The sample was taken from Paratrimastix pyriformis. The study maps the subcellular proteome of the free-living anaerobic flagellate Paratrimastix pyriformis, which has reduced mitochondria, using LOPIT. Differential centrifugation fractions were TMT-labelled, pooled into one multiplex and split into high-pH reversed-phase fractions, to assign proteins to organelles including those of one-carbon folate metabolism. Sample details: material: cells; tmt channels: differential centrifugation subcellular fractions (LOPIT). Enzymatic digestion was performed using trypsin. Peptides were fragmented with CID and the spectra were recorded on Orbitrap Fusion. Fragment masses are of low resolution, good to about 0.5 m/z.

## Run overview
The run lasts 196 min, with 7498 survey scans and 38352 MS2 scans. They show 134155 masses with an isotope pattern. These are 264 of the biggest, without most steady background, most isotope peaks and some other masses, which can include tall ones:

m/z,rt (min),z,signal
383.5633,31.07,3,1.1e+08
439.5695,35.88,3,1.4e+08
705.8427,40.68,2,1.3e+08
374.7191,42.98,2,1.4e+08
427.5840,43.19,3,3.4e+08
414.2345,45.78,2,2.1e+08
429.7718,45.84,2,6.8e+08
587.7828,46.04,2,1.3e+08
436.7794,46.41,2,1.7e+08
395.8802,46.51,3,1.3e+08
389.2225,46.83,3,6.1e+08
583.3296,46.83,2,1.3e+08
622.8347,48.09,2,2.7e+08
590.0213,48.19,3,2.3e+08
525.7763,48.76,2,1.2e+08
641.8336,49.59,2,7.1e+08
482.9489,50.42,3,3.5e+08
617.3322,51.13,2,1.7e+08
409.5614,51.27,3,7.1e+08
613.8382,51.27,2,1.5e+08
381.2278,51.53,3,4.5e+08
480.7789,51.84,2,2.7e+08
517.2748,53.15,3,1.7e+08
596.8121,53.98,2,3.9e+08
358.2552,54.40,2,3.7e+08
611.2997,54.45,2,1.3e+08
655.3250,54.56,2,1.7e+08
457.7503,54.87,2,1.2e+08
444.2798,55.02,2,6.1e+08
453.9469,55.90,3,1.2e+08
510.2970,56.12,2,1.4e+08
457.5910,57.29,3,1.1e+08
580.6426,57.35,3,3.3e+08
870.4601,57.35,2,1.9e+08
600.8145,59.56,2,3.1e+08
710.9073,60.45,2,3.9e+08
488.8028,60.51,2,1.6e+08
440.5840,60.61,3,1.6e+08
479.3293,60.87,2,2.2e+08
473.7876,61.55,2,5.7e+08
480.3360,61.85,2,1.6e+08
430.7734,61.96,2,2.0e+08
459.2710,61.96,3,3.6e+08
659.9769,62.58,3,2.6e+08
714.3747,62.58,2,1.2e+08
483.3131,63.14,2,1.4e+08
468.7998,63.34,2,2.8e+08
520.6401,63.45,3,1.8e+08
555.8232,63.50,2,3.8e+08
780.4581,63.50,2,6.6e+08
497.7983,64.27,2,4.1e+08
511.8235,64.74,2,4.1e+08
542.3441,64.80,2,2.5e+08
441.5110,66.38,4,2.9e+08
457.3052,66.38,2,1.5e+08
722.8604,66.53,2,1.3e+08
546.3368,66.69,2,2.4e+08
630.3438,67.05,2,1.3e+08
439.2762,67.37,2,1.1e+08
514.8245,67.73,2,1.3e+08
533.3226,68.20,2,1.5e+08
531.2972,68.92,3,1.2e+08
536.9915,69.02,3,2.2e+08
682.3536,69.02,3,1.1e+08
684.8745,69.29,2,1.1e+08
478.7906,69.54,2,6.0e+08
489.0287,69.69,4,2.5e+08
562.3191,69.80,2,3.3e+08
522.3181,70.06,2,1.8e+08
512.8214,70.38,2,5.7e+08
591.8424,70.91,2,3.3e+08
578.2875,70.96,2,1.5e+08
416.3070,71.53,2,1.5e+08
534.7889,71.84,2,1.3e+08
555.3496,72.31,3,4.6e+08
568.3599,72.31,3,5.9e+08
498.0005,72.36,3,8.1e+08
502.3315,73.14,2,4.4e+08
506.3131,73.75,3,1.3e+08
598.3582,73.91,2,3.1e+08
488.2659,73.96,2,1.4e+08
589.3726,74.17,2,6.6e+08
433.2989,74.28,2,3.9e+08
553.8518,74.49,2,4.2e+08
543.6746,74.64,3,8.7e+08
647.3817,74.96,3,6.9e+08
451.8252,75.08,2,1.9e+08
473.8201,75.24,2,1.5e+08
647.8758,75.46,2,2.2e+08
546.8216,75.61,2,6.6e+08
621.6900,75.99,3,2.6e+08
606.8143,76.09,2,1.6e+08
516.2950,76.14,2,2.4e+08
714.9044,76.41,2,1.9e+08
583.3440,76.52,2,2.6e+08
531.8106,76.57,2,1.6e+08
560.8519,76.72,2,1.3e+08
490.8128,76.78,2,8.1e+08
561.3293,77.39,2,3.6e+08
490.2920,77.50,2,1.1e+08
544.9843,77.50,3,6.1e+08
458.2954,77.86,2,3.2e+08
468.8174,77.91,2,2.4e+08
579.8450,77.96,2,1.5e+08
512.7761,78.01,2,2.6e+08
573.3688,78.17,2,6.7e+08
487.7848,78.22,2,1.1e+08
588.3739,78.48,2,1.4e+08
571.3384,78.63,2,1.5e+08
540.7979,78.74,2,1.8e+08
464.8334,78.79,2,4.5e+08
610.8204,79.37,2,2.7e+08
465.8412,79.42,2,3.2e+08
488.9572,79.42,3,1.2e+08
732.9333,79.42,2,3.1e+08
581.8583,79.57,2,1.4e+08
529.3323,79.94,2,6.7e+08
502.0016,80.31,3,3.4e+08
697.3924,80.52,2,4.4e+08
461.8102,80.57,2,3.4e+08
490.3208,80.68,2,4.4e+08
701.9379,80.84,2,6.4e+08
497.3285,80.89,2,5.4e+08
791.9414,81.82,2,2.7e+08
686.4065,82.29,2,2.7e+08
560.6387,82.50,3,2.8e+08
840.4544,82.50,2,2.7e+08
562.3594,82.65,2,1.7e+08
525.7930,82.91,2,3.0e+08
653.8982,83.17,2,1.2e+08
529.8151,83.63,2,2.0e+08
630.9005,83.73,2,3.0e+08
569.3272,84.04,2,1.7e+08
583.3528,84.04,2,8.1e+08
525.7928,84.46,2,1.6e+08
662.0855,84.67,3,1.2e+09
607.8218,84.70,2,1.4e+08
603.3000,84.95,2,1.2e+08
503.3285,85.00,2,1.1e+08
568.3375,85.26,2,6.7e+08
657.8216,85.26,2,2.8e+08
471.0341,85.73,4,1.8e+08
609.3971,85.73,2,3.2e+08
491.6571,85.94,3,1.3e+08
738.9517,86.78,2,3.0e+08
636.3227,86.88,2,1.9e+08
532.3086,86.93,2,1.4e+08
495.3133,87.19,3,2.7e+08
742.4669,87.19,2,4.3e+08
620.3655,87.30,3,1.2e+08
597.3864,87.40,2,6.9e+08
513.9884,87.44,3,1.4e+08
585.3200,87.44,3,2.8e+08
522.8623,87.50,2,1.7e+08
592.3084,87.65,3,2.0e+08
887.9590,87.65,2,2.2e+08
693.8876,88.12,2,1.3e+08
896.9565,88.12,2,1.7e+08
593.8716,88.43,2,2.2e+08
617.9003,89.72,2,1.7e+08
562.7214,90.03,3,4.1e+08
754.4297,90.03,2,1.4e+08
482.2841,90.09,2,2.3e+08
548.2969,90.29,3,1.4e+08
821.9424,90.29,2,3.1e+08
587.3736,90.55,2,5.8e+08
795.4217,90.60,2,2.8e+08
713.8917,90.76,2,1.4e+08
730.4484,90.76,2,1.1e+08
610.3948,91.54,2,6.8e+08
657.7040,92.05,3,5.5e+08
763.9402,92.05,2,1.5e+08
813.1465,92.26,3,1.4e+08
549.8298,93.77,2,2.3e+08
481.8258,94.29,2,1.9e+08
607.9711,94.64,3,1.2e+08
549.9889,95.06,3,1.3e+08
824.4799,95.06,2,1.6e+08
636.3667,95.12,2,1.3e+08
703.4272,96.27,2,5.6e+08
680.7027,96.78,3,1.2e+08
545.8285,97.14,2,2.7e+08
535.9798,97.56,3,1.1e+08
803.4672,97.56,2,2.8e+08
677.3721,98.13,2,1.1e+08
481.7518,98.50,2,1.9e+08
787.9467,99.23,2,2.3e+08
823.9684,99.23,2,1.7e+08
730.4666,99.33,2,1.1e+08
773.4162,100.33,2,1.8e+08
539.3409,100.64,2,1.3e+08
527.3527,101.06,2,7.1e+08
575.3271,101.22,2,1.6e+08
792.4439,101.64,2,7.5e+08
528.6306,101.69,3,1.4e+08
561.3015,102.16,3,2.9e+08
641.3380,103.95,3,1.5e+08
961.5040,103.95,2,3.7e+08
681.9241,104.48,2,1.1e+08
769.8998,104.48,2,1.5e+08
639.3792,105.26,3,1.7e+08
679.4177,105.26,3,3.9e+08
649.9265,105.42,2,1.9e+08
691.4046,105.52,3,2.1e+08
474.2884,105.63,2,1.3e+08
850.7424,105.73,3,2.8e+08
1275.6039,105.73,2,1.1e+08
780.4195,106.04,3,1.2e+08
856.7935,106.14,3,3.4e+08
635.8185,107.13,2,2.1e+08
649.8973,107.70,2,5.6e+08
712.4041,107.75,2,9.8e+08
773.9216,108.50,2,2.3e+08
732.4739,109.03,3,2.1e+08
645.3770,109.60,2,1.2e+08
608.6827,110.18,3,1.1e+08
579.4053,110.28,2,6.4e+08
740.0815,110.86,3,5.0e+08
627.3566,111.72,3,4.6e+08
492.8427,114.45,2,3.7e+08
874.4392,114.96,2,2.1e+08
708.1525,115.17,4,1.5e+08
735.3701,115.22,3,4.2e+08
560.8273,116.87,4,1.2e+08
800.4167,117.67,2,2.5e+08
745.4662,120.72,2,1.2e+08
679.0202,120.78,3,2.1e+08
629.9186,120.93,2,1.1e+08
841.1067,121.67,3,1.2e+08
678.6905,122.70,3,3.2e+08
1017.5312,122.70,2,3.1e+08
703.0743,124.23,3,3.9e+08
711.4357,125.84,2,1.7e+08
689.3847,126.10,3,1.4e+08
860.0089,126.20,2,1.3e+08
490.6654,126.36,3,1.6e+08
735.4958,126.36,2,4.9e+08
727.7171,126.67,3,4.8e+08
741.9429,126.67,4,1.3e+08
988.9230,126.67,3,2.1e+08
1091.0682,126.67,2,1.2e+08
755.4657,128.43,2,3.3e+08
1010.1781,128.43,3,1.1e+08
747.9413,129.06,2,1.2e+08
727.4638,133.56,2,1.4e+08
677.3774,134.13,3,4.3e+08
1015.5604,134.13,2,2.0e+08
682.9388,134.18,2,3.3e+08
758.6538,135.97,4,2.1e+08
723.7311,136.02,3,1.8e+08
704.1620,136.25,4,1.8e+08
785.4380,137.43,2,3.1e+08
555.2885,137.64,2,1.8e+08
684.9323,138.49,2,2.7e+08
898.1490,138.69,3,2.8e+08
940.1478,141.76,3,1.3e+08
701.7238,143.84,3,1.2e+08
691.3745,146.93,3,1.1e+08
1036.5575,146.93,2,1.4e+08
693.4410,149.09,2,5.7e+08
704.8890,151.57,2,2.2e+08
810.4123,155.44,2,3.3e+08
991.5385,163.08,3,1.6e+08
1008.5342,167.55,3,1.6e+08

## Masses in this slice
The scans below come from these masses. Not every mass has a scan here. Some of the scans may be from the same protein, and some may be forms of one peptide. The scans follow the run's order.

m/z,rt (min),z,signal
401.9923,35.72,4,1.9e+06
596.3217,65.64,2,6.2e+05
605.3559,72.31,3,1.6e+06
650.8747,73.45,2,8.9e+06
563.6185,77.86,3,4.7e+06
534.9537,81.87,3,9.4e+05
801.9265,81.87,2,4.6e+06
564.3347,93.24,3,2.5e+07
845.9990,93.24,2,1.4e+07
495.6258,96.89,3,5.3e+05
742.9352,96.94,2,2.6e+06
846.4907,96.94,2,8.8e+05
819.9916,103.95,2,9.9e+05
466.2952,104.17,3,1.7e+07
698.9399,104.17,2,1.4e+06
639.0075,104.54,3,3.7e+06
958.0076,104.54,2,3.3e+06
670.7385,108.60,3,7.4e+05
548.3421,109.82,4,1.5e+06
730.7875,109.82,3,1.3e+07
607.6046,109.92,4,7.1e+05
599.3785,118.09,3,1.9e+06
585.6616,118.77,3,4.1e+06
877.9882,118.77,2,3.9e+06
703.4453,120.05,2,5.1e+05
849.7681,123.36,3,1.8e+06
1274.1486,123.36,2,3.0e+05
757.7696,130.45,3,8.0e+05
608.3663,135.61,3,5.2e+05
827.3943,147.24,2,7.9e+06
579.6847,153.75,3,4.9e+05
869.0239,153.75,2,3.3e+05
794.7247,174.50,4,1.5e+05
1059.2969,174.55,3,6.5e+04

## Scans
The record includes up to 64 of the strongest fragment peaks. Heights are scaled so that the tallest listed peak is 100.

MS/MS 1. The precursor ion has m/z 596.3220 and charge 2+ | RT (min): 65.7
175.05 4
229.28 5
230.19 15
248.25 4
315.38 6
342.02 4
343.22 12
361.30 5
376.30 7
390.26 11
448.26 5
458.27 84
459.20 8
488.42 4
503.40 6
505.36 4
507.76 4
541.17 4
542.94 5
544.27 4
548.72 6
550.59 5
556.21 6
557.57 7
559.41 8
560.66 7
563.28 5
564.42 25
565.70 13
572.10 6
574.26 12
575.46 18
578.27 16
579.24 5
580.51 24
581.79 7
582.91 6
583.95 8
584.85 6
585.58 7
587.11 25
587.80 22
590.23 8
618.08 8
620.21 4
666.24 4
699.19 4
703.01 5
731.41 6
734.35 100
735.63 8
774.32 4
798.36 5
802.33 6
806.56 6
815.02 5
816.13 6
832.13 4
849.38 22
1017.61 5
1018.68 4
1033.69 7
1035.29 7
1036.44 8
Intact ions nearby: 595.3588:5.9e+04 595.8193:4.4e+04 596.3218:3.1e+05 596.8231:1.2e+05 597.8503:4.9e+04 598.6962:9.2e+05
Peak assignments: y1 (175.05); y4 (390.26); y6 (574.26); y7 (734.35); y8 (849.38); b1 (343.22); b2 (458.27); b4 (731.41); b5 (802.33); b8 (1017.61); y6-H2O (556.21); a3 (590.23); precursor-H2O++ (587.11); b2 isotope (459.20); b8 isotope (1018.68)
Best match: [TMT6plex]-IN[Deamidated]C[Carbamidomethyl]IAGSAR
Reliability: high, 99%
From: AP-2 complex subunit mu (PAPYR_3855, A0ABQ8ULR8)

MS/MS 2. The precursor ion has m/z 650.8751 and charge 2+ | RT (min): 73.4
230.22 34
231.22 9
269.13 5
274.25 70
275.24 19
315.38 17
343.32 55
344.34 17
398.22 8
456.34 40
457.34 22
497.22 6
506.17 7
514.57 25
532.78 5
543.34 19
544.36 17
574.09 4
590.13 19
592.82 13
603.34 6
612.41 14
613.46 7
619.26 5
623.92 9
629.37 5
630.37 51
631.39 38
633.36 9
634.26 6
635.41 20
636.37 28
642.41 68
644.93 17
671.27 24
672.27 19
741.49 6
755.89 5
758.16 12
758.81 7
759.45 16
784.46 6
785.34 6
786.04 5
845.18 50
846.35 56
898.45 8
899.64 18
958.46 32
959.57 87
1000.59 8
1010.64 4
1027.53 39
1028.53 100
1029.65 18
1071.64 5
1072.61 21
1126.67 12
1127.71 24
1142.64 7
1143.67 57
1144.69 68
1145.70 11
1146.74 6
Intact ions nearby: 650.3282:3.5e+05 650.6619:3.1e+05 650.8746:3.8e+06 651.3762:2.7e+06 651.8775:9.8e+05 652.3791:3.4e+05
Peak assignments: y2 (274.25); y6 (671.27); y9 (958.46); b1 (343.32); b2 (456.34); b3 (543.34); b4 (630.37); b6 (784.46); b7 (898.45); b8 (1027.53); b9 (1126.67); b4-H2O (612.41); b8-NH3 (1010.64); a1 (315.38); b4-H2O isotope (613.46)
Best match: [TMT6plex]-LLSSPGNEVR
Reliability: high, 99%
From: Membrane carrier 4 (PAPYR_9238, M4QWA2)

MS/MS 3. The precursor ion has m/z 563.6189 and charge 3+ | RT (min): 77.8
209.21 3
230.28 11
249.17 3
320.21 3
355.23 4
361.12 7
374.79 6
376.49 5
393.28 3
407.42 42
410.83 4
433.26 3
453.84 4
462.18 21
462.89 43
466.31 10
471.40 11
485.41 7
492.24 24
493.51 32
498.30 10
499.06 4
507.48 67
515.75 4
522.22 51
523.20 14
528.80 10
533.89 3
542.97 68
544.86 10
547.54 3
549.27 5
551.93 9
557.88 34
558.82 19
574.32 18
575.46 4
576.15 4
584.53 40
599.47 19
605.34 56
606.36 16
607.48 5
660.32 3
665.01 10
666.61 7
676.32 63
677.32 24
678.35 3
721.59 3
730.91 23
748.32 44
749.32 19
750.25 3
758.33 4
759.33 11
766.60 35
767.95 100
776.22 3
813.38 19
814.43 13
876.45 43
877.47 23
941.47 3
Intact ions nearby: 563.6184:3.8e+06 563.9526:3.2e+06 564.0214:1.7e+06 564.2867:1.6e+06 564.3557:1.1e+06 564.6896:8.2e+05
Peak assignments: y2 (361.12); y3 (492.24); y4 (605.34); y5 (676.32); y6 (813.38); y6++ (407.42); y7 (941.47); y7++ (471.40); y9++ (584.53); b1 (393.28); b2 (522.22); b4 (748.32); b5 (876.45); b6++ (507.48); b7++ (542.97); b8++ (599.47); b9++ (665.01); b6-H2O++ (498.30); precursor-H2O+++ (557.88); b2 isotope (523.20); y4 isotope (606.36); y5 isotope (677.32); b4 isotope (749.32); b5 isotope (877.47)
Best match: [TMT6plex]-YEPEQHAIMWR
Reliability: high, 99%
From: AP-2 complex subunit mu (PAPYR_3855, A0ABQ8ULR8)

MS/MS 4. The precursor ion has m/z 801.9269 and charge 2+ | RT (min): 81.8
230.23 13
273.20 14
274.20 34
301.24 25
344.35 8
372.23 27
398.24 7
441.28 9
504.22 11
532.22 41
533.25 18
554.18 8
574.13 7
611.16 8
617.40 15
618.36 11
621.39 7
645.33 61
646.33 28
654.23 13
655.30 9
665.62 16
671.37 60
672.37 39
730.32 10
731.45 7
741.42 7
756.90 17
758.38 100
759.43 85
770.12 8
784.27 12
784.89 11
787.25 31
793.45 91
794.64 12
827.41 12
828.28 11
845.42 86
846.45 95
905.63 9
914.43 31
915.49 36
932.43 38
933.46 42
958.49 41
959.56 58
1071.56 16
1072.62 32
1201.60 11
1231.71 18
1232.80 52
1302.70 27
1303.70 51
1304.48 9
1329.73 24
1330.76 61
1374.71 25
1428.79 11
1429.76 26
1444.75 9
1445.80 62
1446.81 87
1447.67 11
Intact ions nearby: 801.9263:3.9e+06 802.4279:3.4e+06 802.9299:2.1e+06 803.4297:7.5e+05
Against scan 2, the neutral mass is about 302.10 Da heavier. The peaks in common include that scan's y2, y6 and y9. Shifted by that mass: scan 2's b1 to 645.33 (b4 here), b4 to 932.43 (b7 here), b8 to 1329.73 (b11 here), b9 to 1428.79 (b12 here).
Peak assignments: y2 (274.20); y5 (574.13); y6 (671.37); y8 (845.42); y9 (958.49); y10 (1071.56); y11 (1231.71); y12 (1302.70); b1 (301.24); b2 (372.23); b3 (532.22); b4 (645.33); b7 (932.43); b11 (1329.73); b12 (1428.79); y6-NH3 (654.23); a1 (273.20); a2 (344.35); a3 (504.22); a4 (617.40); y7 or b5 (758.38); b6-H2O or y8-H2O (827.41); b3 isotope (533.25); b4 isotope (646.33)
Best match: [TMT6plex]-AAC[Carbamidomethyl]LLSSPGNEVR
Reliability: high, 99%
From: Membrane carrier 4 (PAPYR_9238, M4QWA2)

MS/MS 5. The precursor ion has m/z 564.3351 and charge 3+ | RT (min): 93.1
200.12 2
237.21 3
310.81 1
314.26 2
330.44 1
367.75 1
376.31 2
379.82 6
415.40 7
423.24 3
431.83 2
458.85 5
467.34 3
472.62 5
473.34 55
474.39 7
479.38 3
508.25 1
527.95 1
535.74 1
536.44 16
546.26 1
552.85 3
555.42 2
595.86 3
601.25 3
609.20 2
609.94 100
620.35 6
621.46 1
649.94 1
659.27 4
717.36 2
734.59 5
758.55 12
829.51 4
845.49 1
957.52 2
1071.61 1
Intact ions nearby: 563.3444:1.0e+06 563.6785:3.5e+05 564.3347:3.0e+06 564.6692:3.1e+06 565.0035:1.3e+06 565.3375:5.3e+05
Peak assignments: y1 (376.31); y2 (473.34); y2++ (237.21); y3 (620.35); y4 (734.59); y5++ (431.83); y6++ (467.34); b4 (659.27); b5 (758.55); b5++ (379.82); b6 (829.51); b6++ (415.40); b7 (957.52); b7++ (479.38); b8 (1071.61); b8++ (536.44); b9++ (609.94); y4-NH3 (717.36); y2 isotope (474.39); y3 isotope (621.46)
Best match: [TMT6plex]-TNTLVAQNFPK[TMT6plex]
Reliability: high, 99%
From: Membrane carrier 4 (PAPYR_9238, M4QWA2)

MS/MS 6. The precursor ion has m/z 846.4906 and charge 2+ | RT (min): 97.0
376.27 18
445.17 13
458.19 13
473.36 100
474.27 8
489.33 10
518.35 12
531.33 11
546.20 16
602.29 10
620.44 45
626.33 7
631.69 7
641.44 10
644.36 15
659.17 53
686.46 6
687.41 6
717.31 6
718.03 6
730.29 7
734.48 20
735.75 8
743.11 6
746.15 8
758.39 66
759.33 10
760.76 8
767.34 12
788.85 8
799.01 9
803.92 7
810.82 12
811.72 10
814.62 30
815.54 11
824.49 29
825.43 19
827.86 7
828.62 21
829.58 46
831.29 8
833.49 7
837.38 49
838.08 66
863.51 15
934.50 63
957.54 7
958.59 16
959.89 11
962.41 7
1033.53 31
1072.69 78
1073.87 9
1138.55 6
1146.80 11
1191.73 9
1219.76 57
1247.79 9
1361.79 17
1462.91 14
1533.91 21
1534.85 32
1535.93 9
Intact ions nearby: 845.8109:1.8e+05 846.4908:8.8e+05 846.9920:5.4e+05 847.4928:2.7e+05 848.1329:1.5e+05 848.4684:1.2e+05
Relative to scan 5, the neutral mass is about 0.98 Da heavier. The peaks in common include that scan's b5, b6, y1, y2, y3 and y4.
Peak assignments: y1 (376.27); y2 (473.36); y3 (620.44); y4 (734.48); y5 (863.51); y6 (934.50); y7 (1033.53); y8 (1146.80); y9 (1247.79); y10 (1361.79); b2 (445.17); b3 (546.20); b5 (758.39); b6 (829.58); b7 (958.59); b8 (1072.69); b9 (1219.76); y4-NH3 (717.31); b4-H2O (641.44); a3 (518.35); precursor-H2O++ (837.38); y2 isotope (474.27); b5 isotope (759.33); b8 isotope (1073.87)
Best match: [TMT6plex]-TNTLVAQ[Deamidated]NFPK[TMT6plex]
Reliability: medium, 70%
Lower-ranked matches: [TMT6plex]-TNTLVAQN[Deamidated]FPK[TMT6plex] (very low, 30%)
The doubt is over which residue is modified.
From: Membrane carrier 4 (PAPYR_9238, M4QWA2)

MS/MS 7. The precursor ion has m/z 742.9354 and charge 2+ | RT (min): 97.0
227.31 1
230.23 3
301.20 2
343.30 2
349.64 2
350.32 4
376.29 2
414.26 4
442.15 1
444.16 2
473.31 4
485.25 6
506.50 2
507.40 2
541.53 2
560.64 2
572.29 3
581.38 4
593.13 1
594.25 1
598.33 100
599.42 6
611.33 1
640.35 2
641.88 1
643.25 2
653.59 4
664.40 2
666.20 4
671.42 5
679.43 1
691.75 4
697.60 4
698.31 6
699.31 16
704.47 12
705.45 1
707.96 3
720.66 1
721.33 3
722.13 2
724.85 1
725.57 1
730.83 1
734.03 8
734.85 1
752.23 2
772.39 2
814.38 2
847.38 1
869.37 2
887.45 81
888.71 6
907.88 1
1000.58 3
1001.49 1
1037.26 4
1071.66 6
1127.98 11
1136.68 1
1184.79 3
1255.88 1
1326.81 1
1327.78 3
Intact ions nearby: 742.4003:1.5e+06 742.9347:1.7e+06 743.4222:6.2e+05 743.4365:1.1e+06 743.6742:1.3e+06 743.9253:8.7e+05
Peak assignments: y5 (598.33); y7 (814.38); y9 (1000.58); y10 (1071.66); b1 (301.20); b2 (414.26); b3 (485.25); b4 (572.29); b5 (671.42); b7 (887.45); y5-NH3 (581.38); b7-H2O (869.37); precursor-H2O++ (734.03); y5 isotope (599.42); y9 isotope (1001.49)
Best match: [TMT6plex]-ALASVTDPIVNR
Reliability: high, 99%
From: Membrane carrier 4 (PAPYR_9238, M4QWA2)

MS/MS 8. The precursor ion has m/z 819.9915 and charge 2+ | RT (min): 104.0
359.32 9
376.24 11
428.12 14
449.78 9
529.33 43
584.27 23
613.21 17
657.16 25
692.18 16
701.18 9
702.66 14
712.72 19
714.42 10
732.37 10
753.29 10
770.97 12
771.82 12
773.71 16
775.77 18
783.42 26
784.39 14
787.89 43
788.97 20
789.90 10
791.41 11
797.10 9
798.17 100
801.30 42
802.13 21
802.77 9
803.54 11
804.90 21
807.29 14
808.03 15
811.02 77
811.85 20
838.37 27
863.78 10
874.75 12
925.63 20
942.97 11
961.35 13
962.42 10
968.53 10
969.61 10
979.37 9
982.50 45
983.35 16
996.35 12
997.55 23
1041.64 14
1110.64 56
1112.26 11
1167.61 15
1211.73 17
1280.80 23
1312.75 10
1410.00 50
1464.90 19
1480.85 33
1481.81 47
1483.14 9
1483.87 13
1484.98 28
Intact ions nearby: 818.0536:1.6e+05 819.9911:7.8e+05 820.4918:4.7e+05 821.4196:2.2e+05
Peak assignments: y3 (359.32); y8 (838.37); y9 (925.63); y10 (982.50); y11 (1110.64); y12 (1211.73); y13 (1312.75); b2 (428.12); b5 (714.42); b6 (801.30); b8 (997.55); b10 (1167.61); b11 (1280.80); b13 (1464.90); b6-H2O (783.42); y5 or b3 (529.33); y13++ or b4 (657.16); precursor-H2O++ (811.02); b6 isotope (802.13); y10 isotope (983.35)
Best match: [TMT6plex]-PTTQGSPVLGIAIR
Reliability: high, 99%
From: Cation-transporting ATPase (PAPYR_2461, A0ABQ8UPB3)

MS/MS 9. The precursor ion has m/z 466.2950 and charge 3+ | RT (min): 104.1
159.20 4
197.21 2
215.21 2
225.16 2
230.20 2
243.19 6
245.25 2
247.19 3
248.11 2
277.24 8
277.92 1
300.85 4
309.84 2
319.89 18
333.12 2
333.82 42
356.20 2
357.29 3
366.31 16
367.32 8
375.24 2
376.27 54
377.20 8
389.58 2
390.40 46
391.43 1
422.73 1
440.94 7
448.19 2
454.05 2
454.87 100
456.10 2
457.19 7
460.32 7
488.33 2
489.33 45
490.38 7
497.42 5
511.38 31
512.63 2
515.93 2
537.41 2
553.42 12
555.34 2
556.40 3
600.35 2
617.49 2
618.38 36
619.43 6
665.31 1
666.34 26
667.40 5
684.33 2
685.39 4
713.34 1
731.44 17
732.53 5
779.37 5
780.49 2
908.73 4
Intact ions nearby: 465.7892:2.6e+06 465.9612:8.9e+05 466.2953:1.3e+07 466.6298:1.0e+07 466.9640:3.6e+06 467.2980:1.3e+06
Peak assignments: y1 (376.27); y2 (489.33); y2++ (245.25); y3 (618.38); y3++ (309.84); y4 (731.44); y4++ (366.31); b2 (553.42); b2++ (277.24); b3 (666.34); b3++ (333.82); b4 (779.37); b4++ (390.40); b5++ (454.87); b6++ (511.38); y3-H2O (600.35); y4-H2O++ (357.29); imm(W) (159.20); y1 isotope (377.20); y2 isotope (490.38); y3 isotope (619.43); b3 isotope (667.40); y4 isotope (732.53); b4 isotope (780.49)
Best match: [TMT6plex]-HWLLELK[TMT6plex]
Reliability: high, 99%
From: Glycyl-tRNA synthetase 1 (PAPYR_6673, A0ABQ8UH56)

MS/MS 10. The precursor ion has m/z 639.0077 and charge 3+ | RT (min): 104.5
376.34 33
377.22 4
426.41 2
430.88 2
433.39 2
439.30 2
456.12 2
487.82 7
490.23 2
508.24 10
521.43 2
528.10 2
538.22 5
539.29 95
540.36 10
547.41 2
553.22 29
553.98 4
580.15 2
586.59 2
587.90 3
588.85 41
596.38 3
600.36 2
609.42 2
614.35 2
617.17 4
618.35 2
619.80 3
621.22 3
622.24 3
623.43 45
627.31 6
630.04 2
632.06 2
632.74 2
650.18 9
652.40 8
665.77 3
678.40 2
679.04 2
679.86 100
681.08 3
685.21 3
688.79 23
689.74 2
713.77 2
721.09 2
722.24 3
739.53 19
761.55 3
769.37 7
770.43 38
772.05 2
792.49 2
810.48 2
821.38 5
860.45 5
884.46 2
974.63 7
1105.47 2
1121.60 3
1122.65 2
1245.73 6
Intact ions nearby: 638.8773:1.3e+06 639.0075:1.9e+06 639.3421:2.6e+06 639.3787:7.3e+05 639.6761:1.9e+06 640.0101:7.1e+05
Peak assignments: y1 (376.34); y2 (539.29); y3 (652.40); y4 (739.53); y5 (810.48); b4 (650.18); b6 (860.45); b7 (974.63); b7++ (487.82); b8++ (553.22); b9++ (588.85); b12++ (770.43); b10-H2O++ (623.43); b11-H2O++ (679.86); b11++ or y10-H2O++ (688.79); y1 isotope (377.22); y2 isotope (540.36)
Best match: [TMT6plex]-SM[Oxidation]GEPINMASLYK[TMT6plex]
Reliability: high, 99%
From: Membrane carrier 4 (PAPYR_9238, M4QWA2)

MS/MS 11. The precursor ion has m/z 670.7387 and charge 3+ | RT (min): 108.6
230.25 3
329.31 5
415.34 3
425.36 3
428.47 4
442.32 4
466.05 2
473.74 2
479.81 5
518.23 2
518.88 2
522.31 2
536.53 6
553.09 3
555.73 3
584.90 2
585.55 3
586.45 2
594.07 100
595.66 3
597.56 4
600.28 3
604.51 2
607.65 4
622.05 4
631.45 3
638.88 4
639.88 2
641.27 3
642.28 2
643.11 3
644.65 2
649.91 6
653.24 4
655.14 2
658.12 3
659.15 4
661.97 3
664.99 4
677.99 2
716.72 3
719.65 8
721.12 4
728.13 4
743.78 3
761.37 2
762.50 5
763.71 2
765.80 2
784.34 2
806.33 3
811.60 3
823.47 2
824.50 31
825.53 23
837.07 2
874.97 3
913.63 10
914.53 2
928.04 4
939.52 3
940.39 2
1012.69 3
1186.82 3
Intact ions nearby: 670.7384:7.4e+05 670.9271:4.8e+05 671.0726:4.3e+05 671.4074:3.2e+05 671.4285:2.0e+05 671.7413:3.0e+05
Peak assignments: y4 (442.32); y8 (824.50); y9 (939.52); b6 (1186.82); b6++ (594.07); b8++ (677.99)
Best match: [TMT6plex]-K[TMT6plex]IEELDPATIPGLR
Reliability: fairly high, 95%
From: Box H/ACA snoRNP assembly protein Shq1 (PAPYR_10360, A0ABQ8U8T7)

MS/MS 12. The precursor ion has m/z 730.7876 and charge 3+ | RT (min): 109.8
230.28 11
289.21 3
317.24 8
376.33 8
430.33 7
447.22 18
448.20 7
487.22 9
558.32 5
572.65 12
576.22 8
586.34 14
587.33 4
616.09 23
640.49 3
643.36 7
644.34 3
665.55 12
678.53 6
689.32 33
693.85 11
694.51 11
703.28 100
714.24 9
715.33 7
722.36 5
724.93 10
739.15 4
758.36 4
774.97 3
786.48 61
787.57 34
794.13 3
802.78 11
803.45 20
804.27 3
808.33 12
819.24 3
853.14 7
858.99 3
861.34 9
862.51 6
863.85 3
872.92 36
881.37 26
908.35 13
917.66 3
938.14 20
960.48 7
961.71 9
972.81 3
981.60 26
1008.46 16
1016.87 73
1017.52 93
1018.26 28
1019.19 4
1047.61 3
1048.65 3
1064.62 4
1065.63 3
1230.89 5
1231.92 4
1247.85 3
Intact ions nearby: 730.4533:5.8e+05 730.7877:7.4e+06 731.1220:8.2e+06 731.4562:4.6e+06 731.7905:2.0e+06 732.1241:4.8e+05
Peak assignments: y1 (376.33); y2 (447.22); y3 (576.22); y4 (689.32); y5 (786.48); y6++ (572.65); y7 (1230.89); y7++ (616.09); y8++ (665.55); y9++ (739.15); y11++ (803.45); y13++ (881.37); b1 (317.24); b3 (487.22); b4 (586.34); b5 (643.36); b6 (714.24); b7 (861.34); b8 (960.48); b9 (1047.61); b10++ (703.28); b12++ (808.33); b13++ (872.92); b14++ (908.35); b10-H2O++ (693.85); precursor-H2O+++ (724.93); y2 isotope (448.20); b4 isotope (587.33); b5 isotope (644.34); y5 isotope (787.57); b7 isotope (862.51); y7 isotope (1231.92)
Best match: [TMT6plex]-SLGVGAFVSK[TMT6plex]PLEAK[TMT6plex]
Reliability: high, 99%
From: Membrane carrier 4 (PAPYR_9238, M4QWA2)

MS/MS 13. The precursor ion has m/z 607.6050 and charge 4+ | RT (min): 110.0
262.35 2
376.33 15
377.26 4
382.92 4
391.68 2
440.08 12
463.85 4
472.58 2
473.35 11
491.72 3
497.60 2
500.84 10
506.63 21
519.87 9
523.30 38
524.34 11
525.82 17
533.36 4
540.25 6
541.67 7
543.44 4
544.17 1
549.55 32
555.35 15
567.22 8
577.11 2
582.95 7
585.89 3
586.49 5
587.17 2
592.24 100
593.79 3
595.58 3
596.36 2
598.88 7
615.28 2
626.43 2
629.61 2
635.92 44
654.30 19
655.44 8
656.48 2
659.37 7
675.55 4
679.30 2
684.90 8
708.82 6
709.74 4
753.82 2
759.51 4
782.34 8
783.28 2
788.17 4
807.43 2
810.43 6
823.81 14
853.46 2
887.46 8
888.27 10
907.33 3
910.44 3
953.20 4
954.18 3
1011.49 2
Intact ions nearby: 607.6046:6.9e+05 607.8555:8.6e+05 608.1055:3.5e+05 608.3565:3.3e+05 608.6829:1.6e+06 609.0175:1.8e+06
Peak assignments: y1 (376.33); y2 (523.30); y3 (654.30); y4 (782.34); y5 (853.46); y6 (910.44); y7 (1011.49); b8++ (533.36); b10++ (659.37); b10+++ (440.08); b11++ (708.82); b12++ (759.51); b13+++ (525.82); b15++ (887.46); b15+++ (592.24); b16+++ (635.92); b12+++ or y7++ (506.63); y13+++ or b14+++ (549.55); y13++ or b14++ (823.81); y1 isotope (377.26); y2 isotope (524.34); y3 isotope (655.44); y4 isotope (783.28)
Best match: [TMT6plex]-RVPLSVAIHDVTGAQMFK[TMT6plex]
Reliability: high, 99%
From: Membrane carrier 4 (PAPYR_9238, M4QWA2)

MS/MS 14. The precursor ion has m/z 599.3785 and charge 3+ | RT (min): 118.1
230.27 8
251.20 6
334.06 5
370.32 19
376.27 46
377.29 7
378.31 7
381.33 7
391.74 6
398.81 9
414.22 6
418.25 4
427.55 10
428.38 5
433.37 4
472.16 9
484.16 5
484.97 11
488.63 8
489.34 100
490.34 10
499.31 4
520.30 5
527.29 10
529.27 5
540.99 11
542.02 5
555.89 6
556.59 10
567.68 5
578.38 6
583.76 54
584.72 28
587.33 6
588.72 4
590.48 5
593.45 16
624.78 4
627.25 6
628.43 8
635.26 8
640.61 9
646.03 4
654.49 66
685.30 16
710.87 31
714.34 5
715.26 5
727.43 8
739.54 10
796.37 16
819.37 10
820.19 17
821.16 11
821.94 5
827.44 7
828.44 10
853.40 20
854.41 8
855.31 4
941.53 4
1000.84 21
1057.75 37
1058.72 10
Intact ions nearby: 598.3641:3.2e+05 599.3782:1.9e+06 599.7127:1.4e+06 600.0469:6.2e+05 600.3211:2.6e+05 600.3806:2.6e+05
Peak assignments: y1 (376.27); y2 (489.34); y4 (739.54); y4++ (370.32); y5 (796.37); y5++ (398.81); y8++ (556.59); y10++ (635.26); y12++ (727.43); b2 (414.22); b3 (527.29); b4 (628.43); b5 (685.30); b6++ (391.74); b7 (853.40); b7++ (427.55); b9 (1057.75); b9++ (529.27); b11++ (654.49); b12++ (710.87); y6++ or y2-NH3 (472.16); precursor-H2O+++ (593.45); y1 isotope (377.29); y2 isotope (490.34); b7 isotope (854.41); b9 isotope (1058.72)
Best match: [TMT6plex]-LAITGPAFGHLLK[TMT6plex]
Reliability: high, 99%
From: Cation-transporting ATPase (PAPYR_2461, A0ABQ8UPB3)

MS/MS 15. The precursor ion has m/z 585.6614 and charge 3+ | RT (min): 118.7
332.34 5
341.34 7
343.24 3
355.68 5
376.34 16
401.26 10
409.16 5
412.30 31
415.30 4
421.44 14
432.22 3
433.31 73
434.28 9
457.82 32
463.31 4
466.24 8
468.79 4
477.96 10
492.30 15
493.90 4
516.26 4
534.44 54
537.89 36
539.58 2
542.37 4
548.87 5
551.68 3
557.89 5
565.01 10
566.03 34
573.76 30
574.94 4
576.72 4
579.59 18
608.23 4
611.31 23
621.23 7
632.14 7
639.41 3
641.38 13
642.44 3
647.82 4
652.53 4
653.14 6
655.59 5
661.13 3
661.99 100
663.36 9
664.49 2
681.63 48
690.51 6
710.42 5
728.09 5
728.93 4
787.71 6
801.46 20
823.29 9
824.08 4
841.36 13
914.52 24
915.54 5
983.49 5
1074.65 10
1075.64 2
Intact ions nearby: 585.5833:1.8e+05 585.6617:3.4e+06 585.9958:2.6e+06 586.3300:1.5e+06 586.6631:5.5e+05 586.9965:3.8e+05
Peak assignments: y1 (376.34); y2 (433.31); y3 (534.44); y5 (841.36); y5++ (421.44); y6++ (477.96); y7++ (557.89); y11++ (728.09); b4 (542.37); b5 (641.38); b6 (801.46); b6++ (401.26); b7 (914.52); b7++ (457.82); b8 (1074.65); b8++ (537.89); b9++ (611.31); b10++ (661.99); b11++ (690.51); y2-H2O (415.30); y4-H2O (663.36); y4 or b11-H2O++ (681.63); y2 isotope (434.28); b5 isotope (642.44); b7 isotope (915.54); b8 isotope (1075.64)
Best match: [TMT6plex]-ALAGVC[Carbamidomethyl]IC[Carbamidomethyl]FTGK[TMT6plex]
Reliability: high, 99%
From: BRCT domain-containing protein (PAPYR_8442, A0ABQ8UEP4)

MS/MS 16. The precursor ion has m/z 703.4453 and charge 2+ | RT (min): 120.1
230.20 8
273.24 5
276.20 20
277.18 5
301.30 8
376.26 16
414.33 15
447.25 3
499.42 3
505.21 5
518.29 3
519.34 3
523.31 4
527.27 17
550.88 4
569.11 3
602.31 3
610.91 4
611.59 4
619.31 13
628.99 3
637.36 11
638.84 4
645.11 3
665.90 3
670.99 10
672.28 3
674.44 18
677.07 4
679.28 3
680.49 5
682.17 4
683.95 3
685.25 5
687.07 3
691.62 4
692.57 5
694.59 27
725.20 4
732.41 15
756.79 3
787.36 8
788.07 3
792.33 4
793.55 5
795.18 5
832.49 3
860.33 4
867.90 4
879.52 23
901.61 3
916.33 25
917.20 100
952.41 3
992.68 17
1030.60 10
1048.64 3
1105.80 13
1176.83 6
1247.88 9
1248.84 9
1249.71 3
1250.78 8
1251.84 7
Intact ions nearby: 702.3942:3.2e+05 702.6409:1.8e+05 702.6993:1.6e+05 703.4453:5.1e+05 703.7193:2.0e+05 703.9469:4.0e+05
Peak assignments: y1 (376.26); y2 (505.21); y3 (619.31); y4 (732.41); y5 (879.52); y6 (992.68); y7 (1105.80); b1 (301.30); b2 (414.33); b3 (527.27); b4 (674.44); b6 (901.61); b7 (1030.60); y3-NH3 (602.31); a1 (273.24); a3 (499.42); precursor-H2O++ (694.59)
Best match: [TMT6plex]-ALLFLNEK[TMT6plex]
Reliability: high, 99%
From: AP-2 complex subunit mu (PAPYR_3855, A0ABQ8ULR8)

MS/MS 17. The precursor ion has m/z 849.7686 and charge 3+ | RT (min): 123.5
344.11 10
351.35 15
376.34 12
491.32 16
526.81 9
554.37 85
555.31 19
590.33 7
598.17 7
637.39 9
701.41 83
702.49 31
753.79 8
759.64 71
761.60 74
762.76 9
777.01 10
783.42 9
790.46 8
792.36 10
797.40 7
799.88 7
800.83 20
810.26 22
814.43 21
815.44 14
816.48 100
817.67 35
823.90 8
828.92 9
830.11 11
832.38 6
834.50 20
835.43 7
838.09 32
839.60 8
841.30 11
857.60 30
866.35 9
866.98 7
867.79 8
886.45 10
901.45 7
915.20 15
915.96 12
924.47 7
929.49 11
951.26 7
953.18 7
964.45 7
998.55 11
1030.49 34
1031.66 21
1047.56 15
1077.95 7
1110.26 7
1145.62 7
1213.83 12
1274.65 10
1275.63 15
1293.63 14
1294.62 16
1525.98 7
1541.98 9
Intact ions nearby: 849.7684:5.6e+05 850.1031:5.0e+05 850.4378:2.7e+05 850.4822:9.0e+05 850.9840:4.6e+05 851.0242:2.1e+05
Peak assignments: y1 (376.34); y2 (491.32); y4 (701.41); y4++ (351.35); y5 (816.48); y6 (929.49); y9++ (637.39); y12++ (823.90); b1 (344.11); b3 (554.37); b5 (814.43); b6 (901.45); b7 (1030.49); b8 (1145.62); b9 (1274.65); b12++ (810.26); b13++ (866.35); b5-NH3 (797.40); b12-H2O++ (800.83); b13-H2O++ (857.60); b14-H2O++ (915.20); y11++ or b11++ (759.64); b3 isotope (555.31); y4 isotope (702.49); b5 isotope (815.44); y5 isotope (817.67); b7 isotope (1031.66)
Best match: [TMT6plex]-NPLPYSEDENETLDPLDK[TMT6plex]
Reliability: high, 99%
From: Cation-transporting ATPase (PAPYR_2461, A0ABQ8UPB3)

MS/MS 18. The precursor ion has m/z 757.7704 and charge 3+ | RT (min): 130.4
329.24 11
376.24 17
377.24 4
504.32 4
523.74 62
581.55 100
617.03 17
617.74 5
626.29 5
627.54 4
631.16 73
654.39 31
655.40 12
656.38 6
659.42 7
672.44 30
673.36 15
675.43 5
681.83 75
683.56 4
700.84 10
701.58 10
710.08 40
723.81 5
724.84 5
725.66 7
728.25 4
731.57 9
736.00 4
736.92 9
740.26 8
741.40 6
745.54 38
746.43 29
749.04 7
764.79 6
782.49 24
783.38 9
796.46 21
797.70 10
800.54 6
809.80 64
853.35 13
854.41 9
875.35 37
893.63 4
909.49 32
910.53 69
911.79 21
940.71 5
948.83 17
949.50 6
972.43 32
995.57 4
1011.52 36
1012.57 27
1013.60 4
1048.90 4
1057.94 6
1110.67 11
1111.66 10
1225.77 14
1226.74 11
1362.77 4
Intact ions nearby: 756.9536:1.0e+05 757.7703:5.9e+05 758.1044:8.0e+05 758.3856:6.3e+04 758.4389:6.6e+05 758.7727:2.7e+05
Against scan 13, this peptide measures about 156.10 Da lighter. Recurring here: scan 13's y1, y3, y4, y5, y6 and y7. Shifted by that mass, divided by the ion's charge: that scan's b10++ to 581.55 (b9++ here), b11++ to 631.16 (b10++ here), b15++ to 809.80 (b14++ here).
Peak assignments: y1 (376.24); y3 (654.39); y4 (782.49); y5 (853.35); y6 (910.53); y7 (1011.52); y8 (1110.67); y9 (1225.77); y10 (1362.77); y10++ (681.83); y16++ (972.43); b1 (329.24); b4 (626.29); b6 (796.46); b7 (909.49); b8++ (523.74); b9++ (581.55); b10++ (631.16); b12++ (710.08); b13++ (745.54); b14++ (809.80); b15++ (875.35); b16++ (948.83); b11-H2O++ (672.44); b12-H2O++ (700.84); b14-H2O++ (800.54); b13-H2O++ or b13-NH3++ (736.92); y1 isotope (377.24); y3 isotope (655.40); y4 isotope (783.38); y5 isotope (854.41); y7 isotope (1012.57); y9 isotope (1226.74)
Best match: [TMT6plex]-VPLSVAIHDVTGAQMFK[TMT6plex]
Reliability: high, 99%
From: Membrane carrier 4 (PAPYR_9238, M4QWA2)

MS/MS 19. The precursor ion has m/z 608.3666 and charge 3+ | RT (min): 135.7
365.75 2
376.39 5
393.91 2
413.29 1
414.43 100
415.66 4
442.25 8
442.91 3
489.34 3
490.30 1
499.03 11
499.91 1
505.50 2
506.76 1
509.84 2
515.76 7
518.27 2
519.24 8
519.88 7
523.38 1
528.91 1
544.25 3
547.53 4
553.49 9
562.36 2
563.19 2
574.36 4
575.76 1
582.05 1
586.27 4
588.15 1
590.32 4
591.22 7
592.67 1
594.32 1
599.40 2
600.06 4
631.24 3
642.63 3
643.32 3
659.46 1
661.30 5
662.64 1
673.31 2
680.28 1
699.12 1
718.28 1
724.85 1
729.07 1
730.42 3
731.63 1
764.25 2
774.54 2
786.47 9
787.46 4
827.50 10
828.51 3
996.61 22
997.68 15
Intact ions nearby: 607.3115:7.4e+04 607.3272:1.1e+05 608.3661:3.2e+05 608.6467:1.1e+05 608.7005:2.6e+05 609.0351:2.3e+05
Peak assignments: y1 (376.39); y2 (562.36); y4 (730.42); y5 (827.50); y5++ (414.43); y7++ (519.24); b3 (544.25); b4 (673.31); b5 (786.47); b6++ (442.25); b7 (996.61); b7++ (499.03); b8++ (547.53); b5 isotope (787.46); y5 isotope (828.51); b7 isotope (997.68)
Best match: [TMT6plex]-NSIEIPIPPAWK[TMT6plex]
Reliability: high, 99%
From: Cation-transporting ATPase (PAPYR_2461, A0ABQ8UPB3)

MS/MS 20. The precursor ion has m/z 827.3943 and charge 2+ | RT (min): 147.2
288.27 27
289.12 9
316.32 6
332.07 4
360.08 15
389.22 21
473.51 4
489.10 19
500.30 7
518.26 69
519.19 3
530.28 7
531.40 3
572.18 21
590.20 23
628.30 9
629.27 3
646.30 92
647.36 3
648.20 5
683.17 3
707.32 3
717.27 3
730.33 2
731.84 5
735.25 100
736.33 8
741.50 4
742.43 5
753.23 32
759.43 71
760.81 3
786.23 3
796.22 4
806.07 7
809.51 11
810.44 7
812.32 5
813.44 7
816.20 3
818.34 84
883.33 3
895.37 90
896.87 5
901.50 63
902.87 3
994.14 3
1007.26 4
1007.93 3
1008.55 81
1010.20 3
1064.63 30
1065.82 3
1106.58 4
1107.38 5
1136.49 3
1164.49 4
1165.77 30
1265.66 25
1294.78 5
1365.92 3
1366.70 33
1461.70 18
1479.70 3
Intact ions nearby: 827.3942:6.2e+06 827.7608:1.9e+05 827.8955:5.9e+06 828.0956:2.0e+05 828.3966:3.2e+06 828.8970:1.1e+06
Peak assignments: y2 (288.27); y3 (389.22); y4 (518.26); y5 (646.30); y6 (759.43); y8 (901.50); y9 (1064.63); y10 (1165.77); y11 (1294.78); b2 (289.12); b3 (360.08); b4 (489.10); b5 (590.20); b6 (753.23); b8 (895.37); b9 (1008.55); b10 (1136.49); b11 (1265.66); b12 (1366.70); b13 (1479.70); y4-H2O (500.30); y5-H2O (628.30); y6-NH3 (742.43); y7-NH3 (813.44); b5-H2O (572.18); b6-H2O (735.25); b13-H2O (1461.70); a3 (332.07); precursor-H2O++ (818.34); y4 isotope (519.19); y5 isotope (647.36); b6-H2O isotope (736.33); y9 isotope (1065.82)
Best match: [Acetyl]-MDAETYAALQETLR
Reliability: high, 99%
From: Glycyl-tRNA synthetase 1 (PAPYR_6673, A0ABQ8UH56)

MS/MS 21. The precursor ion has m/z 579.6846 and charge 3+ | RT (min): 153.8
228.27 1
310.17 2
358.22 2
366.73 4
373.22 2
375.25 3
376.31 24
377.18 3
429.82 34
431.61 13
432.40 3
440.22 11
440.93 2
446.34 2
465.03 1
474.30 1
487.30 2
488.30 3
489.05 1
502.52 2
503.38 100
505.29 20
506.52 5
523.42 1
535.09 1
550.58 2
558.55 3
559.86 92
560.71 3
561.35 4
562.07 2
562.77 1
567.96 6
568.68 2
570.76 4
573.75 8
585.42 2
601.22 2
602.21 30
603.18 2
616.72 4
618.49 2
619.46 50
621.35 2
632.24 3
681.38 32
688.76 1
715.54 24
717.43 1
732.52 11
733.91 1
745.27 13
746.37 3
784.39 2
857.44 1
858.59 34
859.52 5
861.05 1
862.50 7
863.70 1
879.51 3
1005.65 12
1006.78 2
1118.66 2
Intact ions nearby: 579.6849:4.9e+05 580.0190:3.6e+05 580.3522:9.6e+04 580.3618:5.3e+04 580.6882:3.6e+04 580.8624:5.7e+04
Compared with scan 16, this peptide measures about 331.16 Da heavier. Shared peaks include scan 16's y1, y2, y3, y4 and y5. Moved by the same mass: that scan's b3 to 858.59 (b6 here), b4 to 1005.65 (b7 here).
Peak assignments: y1 (376.31); y2 (505.29); y3 (619.46); y4 (732.52); y4++ (366.73); y5 (879.51); y5++ (440.22); b3 (561.35); b6 (858.59); b6++ (429.82); b7 (1005.65); b7++ (503.38); b8 (1118.66); b8++ (559.86); b10++ (681.38); y2-H2O (487.30); y4-NH3 (715.54); y5-NH3 (862.50); y5-H2O++ or y5-NH3++ (431.61); precursor-H2O+++ (573.75); y1 isotope (377.18); b6 isotope (859.52); y5-NH3 isotope (863.70); b7 isotope (1006.78)
Best match: [TMT6plex]-MISALLFLNEK[TMT6plex]
Reliability: high, 99%
From: AP-2 complex subunit mu (PAPYR_3855, A0ABQ8ULR8)

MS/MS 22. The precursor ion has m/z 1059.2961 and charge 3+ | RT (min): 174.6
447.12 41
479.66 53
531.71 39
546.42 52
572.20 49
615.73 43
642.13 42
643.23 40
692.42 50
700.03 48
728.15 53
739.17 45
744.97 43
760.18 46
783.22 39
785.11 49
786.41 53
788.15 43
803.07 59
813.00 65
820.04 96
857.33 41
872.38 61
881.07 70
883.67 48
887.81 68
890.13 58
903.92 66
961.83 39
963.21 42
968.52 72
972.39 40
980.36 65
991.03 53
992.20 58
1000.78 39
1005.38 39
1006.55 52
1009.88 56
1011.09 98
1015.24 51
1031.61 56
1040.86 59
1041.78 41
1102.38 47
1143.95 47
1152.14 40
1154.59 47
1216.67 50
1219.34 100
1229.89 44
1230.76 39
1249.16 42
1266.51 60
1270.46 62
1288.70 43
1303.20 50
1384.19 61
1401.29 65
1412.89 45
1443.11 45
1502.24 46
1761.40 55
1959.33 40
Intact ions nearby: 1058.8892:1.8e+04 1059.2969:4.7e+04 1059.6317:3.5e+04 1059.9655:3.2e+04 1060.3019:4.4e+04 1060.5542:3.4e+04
Against scan 12, this peptide measures about 985.53 Da heavier. Recurring here: scan 12's y2 and y13++. Shifted by that mass, divided by the ion's charge: scan 12's b14++ to 1401.29 (b25++ here).
Peak assignments: y2 (447.12); y6 (1143.95); y13++ (881.07); y16+++ (692.42); y22++ (1303.20); b9 (1031.61); b25++ (1401.29); b14-H2O++ (728.15); y5 or b15++ (786.41)
Best match: [TMT6plex]-SAALGATVMALSLGVGAFVSK[TMT6plex]PLEAK[TMT6plex]
Reliability: high, 99%
From: Membrane carrier 4 (PAPYR_9238, M4QWA2)

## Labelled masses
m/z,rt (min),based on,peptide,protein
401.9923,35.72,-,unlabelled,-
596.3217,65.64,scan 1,[TMT6plex]-IN[Deamidated]C[Carbamidomethyl]IAGSAR,AP-2 complex subunit mu (A0ABQ8ULR8)
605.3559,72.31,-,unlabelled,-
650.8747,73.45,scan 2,[TMT6plex]-LLSSPGNEVR,Membrane carrier 4 (M4QWA2)
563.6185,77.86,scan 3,[TMT6plex]-YEPEQHAIMWR,AP-2 complex subunit mu (A0ABQ8ULR8)
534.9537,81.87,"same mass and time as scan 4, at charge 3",[TMT6plex]-AAC[Carbamidomethyl]LLSSPGNEVR,Membrane carrier 4 (M4QWA2)
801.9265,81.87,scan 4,[TMT6plex]-AAC[Carbamidomethyl]LLSSPGNEVR,Membrane carrier 4 (M4QWA2)
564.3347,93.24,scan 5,[TMT6plex]-TNTLVAQNFPK[TMT6plex],Membrane carrier 4 (M4QWA2)
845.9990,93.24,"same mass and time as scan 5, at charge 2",[TMT6plex]-TNTLVAQNFPK[TMT6plex],Membrane carrier 4 (M4QWA2)
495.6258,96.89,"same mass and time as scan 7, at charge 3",[TMT6plex]-ALASVTDPIVNR,Membrane carrier 4 (M4QWA2)
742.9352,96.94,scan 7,[TMT6plex]-ALASVTDPIVNR,Membrane carrier 4 (M4QWA2)
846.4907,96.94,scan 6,[TMT6plex]-TNTLVAQ[Deamidated]NFPK[TMT6plex] (site uncertain),Membrane carrier 4 (M4QWA2)
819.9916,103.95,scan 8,[TMT6plex]-PTTQGSPVLGIAIR,Cation-transporting ATPase (A0ABQ8UPB3)
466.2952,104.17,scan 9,[TMT6plex]-HWLLELK[TMT6plex],Glycyl-tRNA synthetase 1 (A0ABQ8UH56)
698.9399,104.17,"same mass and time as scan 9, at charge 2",[TMT6plex]-HWLLELK[TMT6plex],Glycyl-tRNA synthetase 1 (A0ABQ8UH56)
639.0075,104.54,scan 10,[TMT6plex]-SM[Oxidation]GEPINMASLYK[TMT6plex],Membrane carrier 4 (M4QWA2)
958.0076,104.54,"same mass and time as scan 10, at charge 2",[TMT6plex]-SM[Oxidation]GEPINMASLYK[TMT6plex],Membrane carrier 4 (M4QWA2)
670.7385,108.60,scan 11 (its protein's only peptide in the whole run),[TMT6plex]-K[TMT6plex]IEELDPATIPGLR,Box H/ACA snoRNP assembly protein Shq1 (A0ABQ8U8T7) (rests on one peptide)
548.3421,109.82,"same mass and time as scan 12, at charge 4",[TMT6plex]-SLGVGAFVSK[TMT6plex]PLEAK[TMT6plex],Membrane carrier 4 (M4QWA2)
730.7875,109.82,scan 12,[TMT6plex]-SLGVGAFVSK[TMT6plex]PLEAK[TMT6plex],Membrane carrier 4 (M4QWA2)
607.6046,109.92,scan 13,[TMT6plex]-RVPLSVAIHDVTGAQMFK[TMT6plex],Membrane carrier 4 (M4QWA2)
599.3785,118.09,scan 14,[TMT6plex]-LAITGPAFGHLLK[TMT6plex],Cation-transporting ATPase (A0ABQ8UPB3)
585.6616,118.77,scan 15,[TMT6plex]-ALAGVC[Carbamidomethyl]IC[Carbamidomethyl]FTGK[TMT6plex],BRCT domain-containing protein (A0ABQ8UEP4)
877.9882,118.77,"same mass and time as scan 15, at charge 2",[TMT6plex]-ALAGVC[Carbamidomethyl]IC[Carbamidomethyl]FTGK[TMT6plex],BRCT domain-containing protein (A0ABQ8UEP4)
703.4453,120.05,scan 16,[TMT6plex]-ALLFLNEK[TMT6plex],AP-2 complex subunit mu (A0ABQ8ULR8)
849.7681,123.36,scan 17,[TMT6plex]-NPLPYSEDENETLDPLDK[TMT6plex],Cation-transporting ATPase (A0ABQ8UPB3)
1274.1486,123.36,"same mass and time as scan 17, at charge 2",[TMT6plex]-NPLPYSEDENETLDPLDK[TMT6plex],Cation-transporting ATPase (A0ABQ8UPB3)
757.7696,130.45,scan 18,[TMT6plex]-VPLSVAIHDVTGAQMFK[TMT6plex],Membrane carrier 4 (M4QWA2)
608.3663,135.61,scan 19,[TMT6plex]-NSIEIPIPPAWK[TMT6plex],Cation-transporting ATPase (A0ABQ8UPB3)
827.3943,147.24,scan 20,[Acetyl]-MDAETYAALQETLR,Glycyl-tRNA synthetase 1 (A0ABQ8UH56)
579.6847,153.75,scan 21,[TMT6plex]-MISALLFLNEK[TMT6plex],AP-2 complex subunit mu (A0ABQ8ULR8)
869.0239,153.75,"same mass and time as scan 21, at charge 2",[TMT6plex]-MISALLFLNEK[TMT6plex],AP-2 complex subunit mu (A0ABQ8ULR8)
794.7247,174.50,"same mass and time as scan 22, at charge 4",[TMT6plex]-SAALGATVMALSLGVGAFVSK[TMT6plex]PLEAK[TMT6plex],Membrane carrier 4 (M4QWA2)
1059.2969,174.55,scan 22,[TMT6plex]-SAALGATVMALSLGVGAFVSK[TMT6plex]PLEAK[TMT6plex],Membrane carrier 4 (M4QWA2)

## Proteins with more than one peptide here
- Scans 1, 3, 16 and 21: 4 peptides of AP-2 complex subunit mu (PAPYR_3855, A0ABQ8ULR8). These scans cover residues 1-11 and 329-348 of its 499 residues.
- Scans 2, 4, 5, 6, 7, 10, 12, 13, 18 and 22: 9 peptides of Membrane carrier 4 (PAPYR_9238, M4QWA2). These scans cover residues 43-54, 59-76, 132-144, 163-173, 188-200 and 225-250 of its 268 residues.
- Scans 8, 14, 17 and 19: 4 peptides of Cation-transporting ATPase (PAPYR_2461, A0ABQ8UPB3). These scans cover residues 219-230, 354-371, 386-399 and 965-977 of its 1042 residues.
- Scans 9 and 20: 2 peptides of Glycyl-tRNA synthetase 1 (PAPYR_6673, A0ABQ8UH56). These scans cover residues 1-14 and 169-175 of its 184 residues.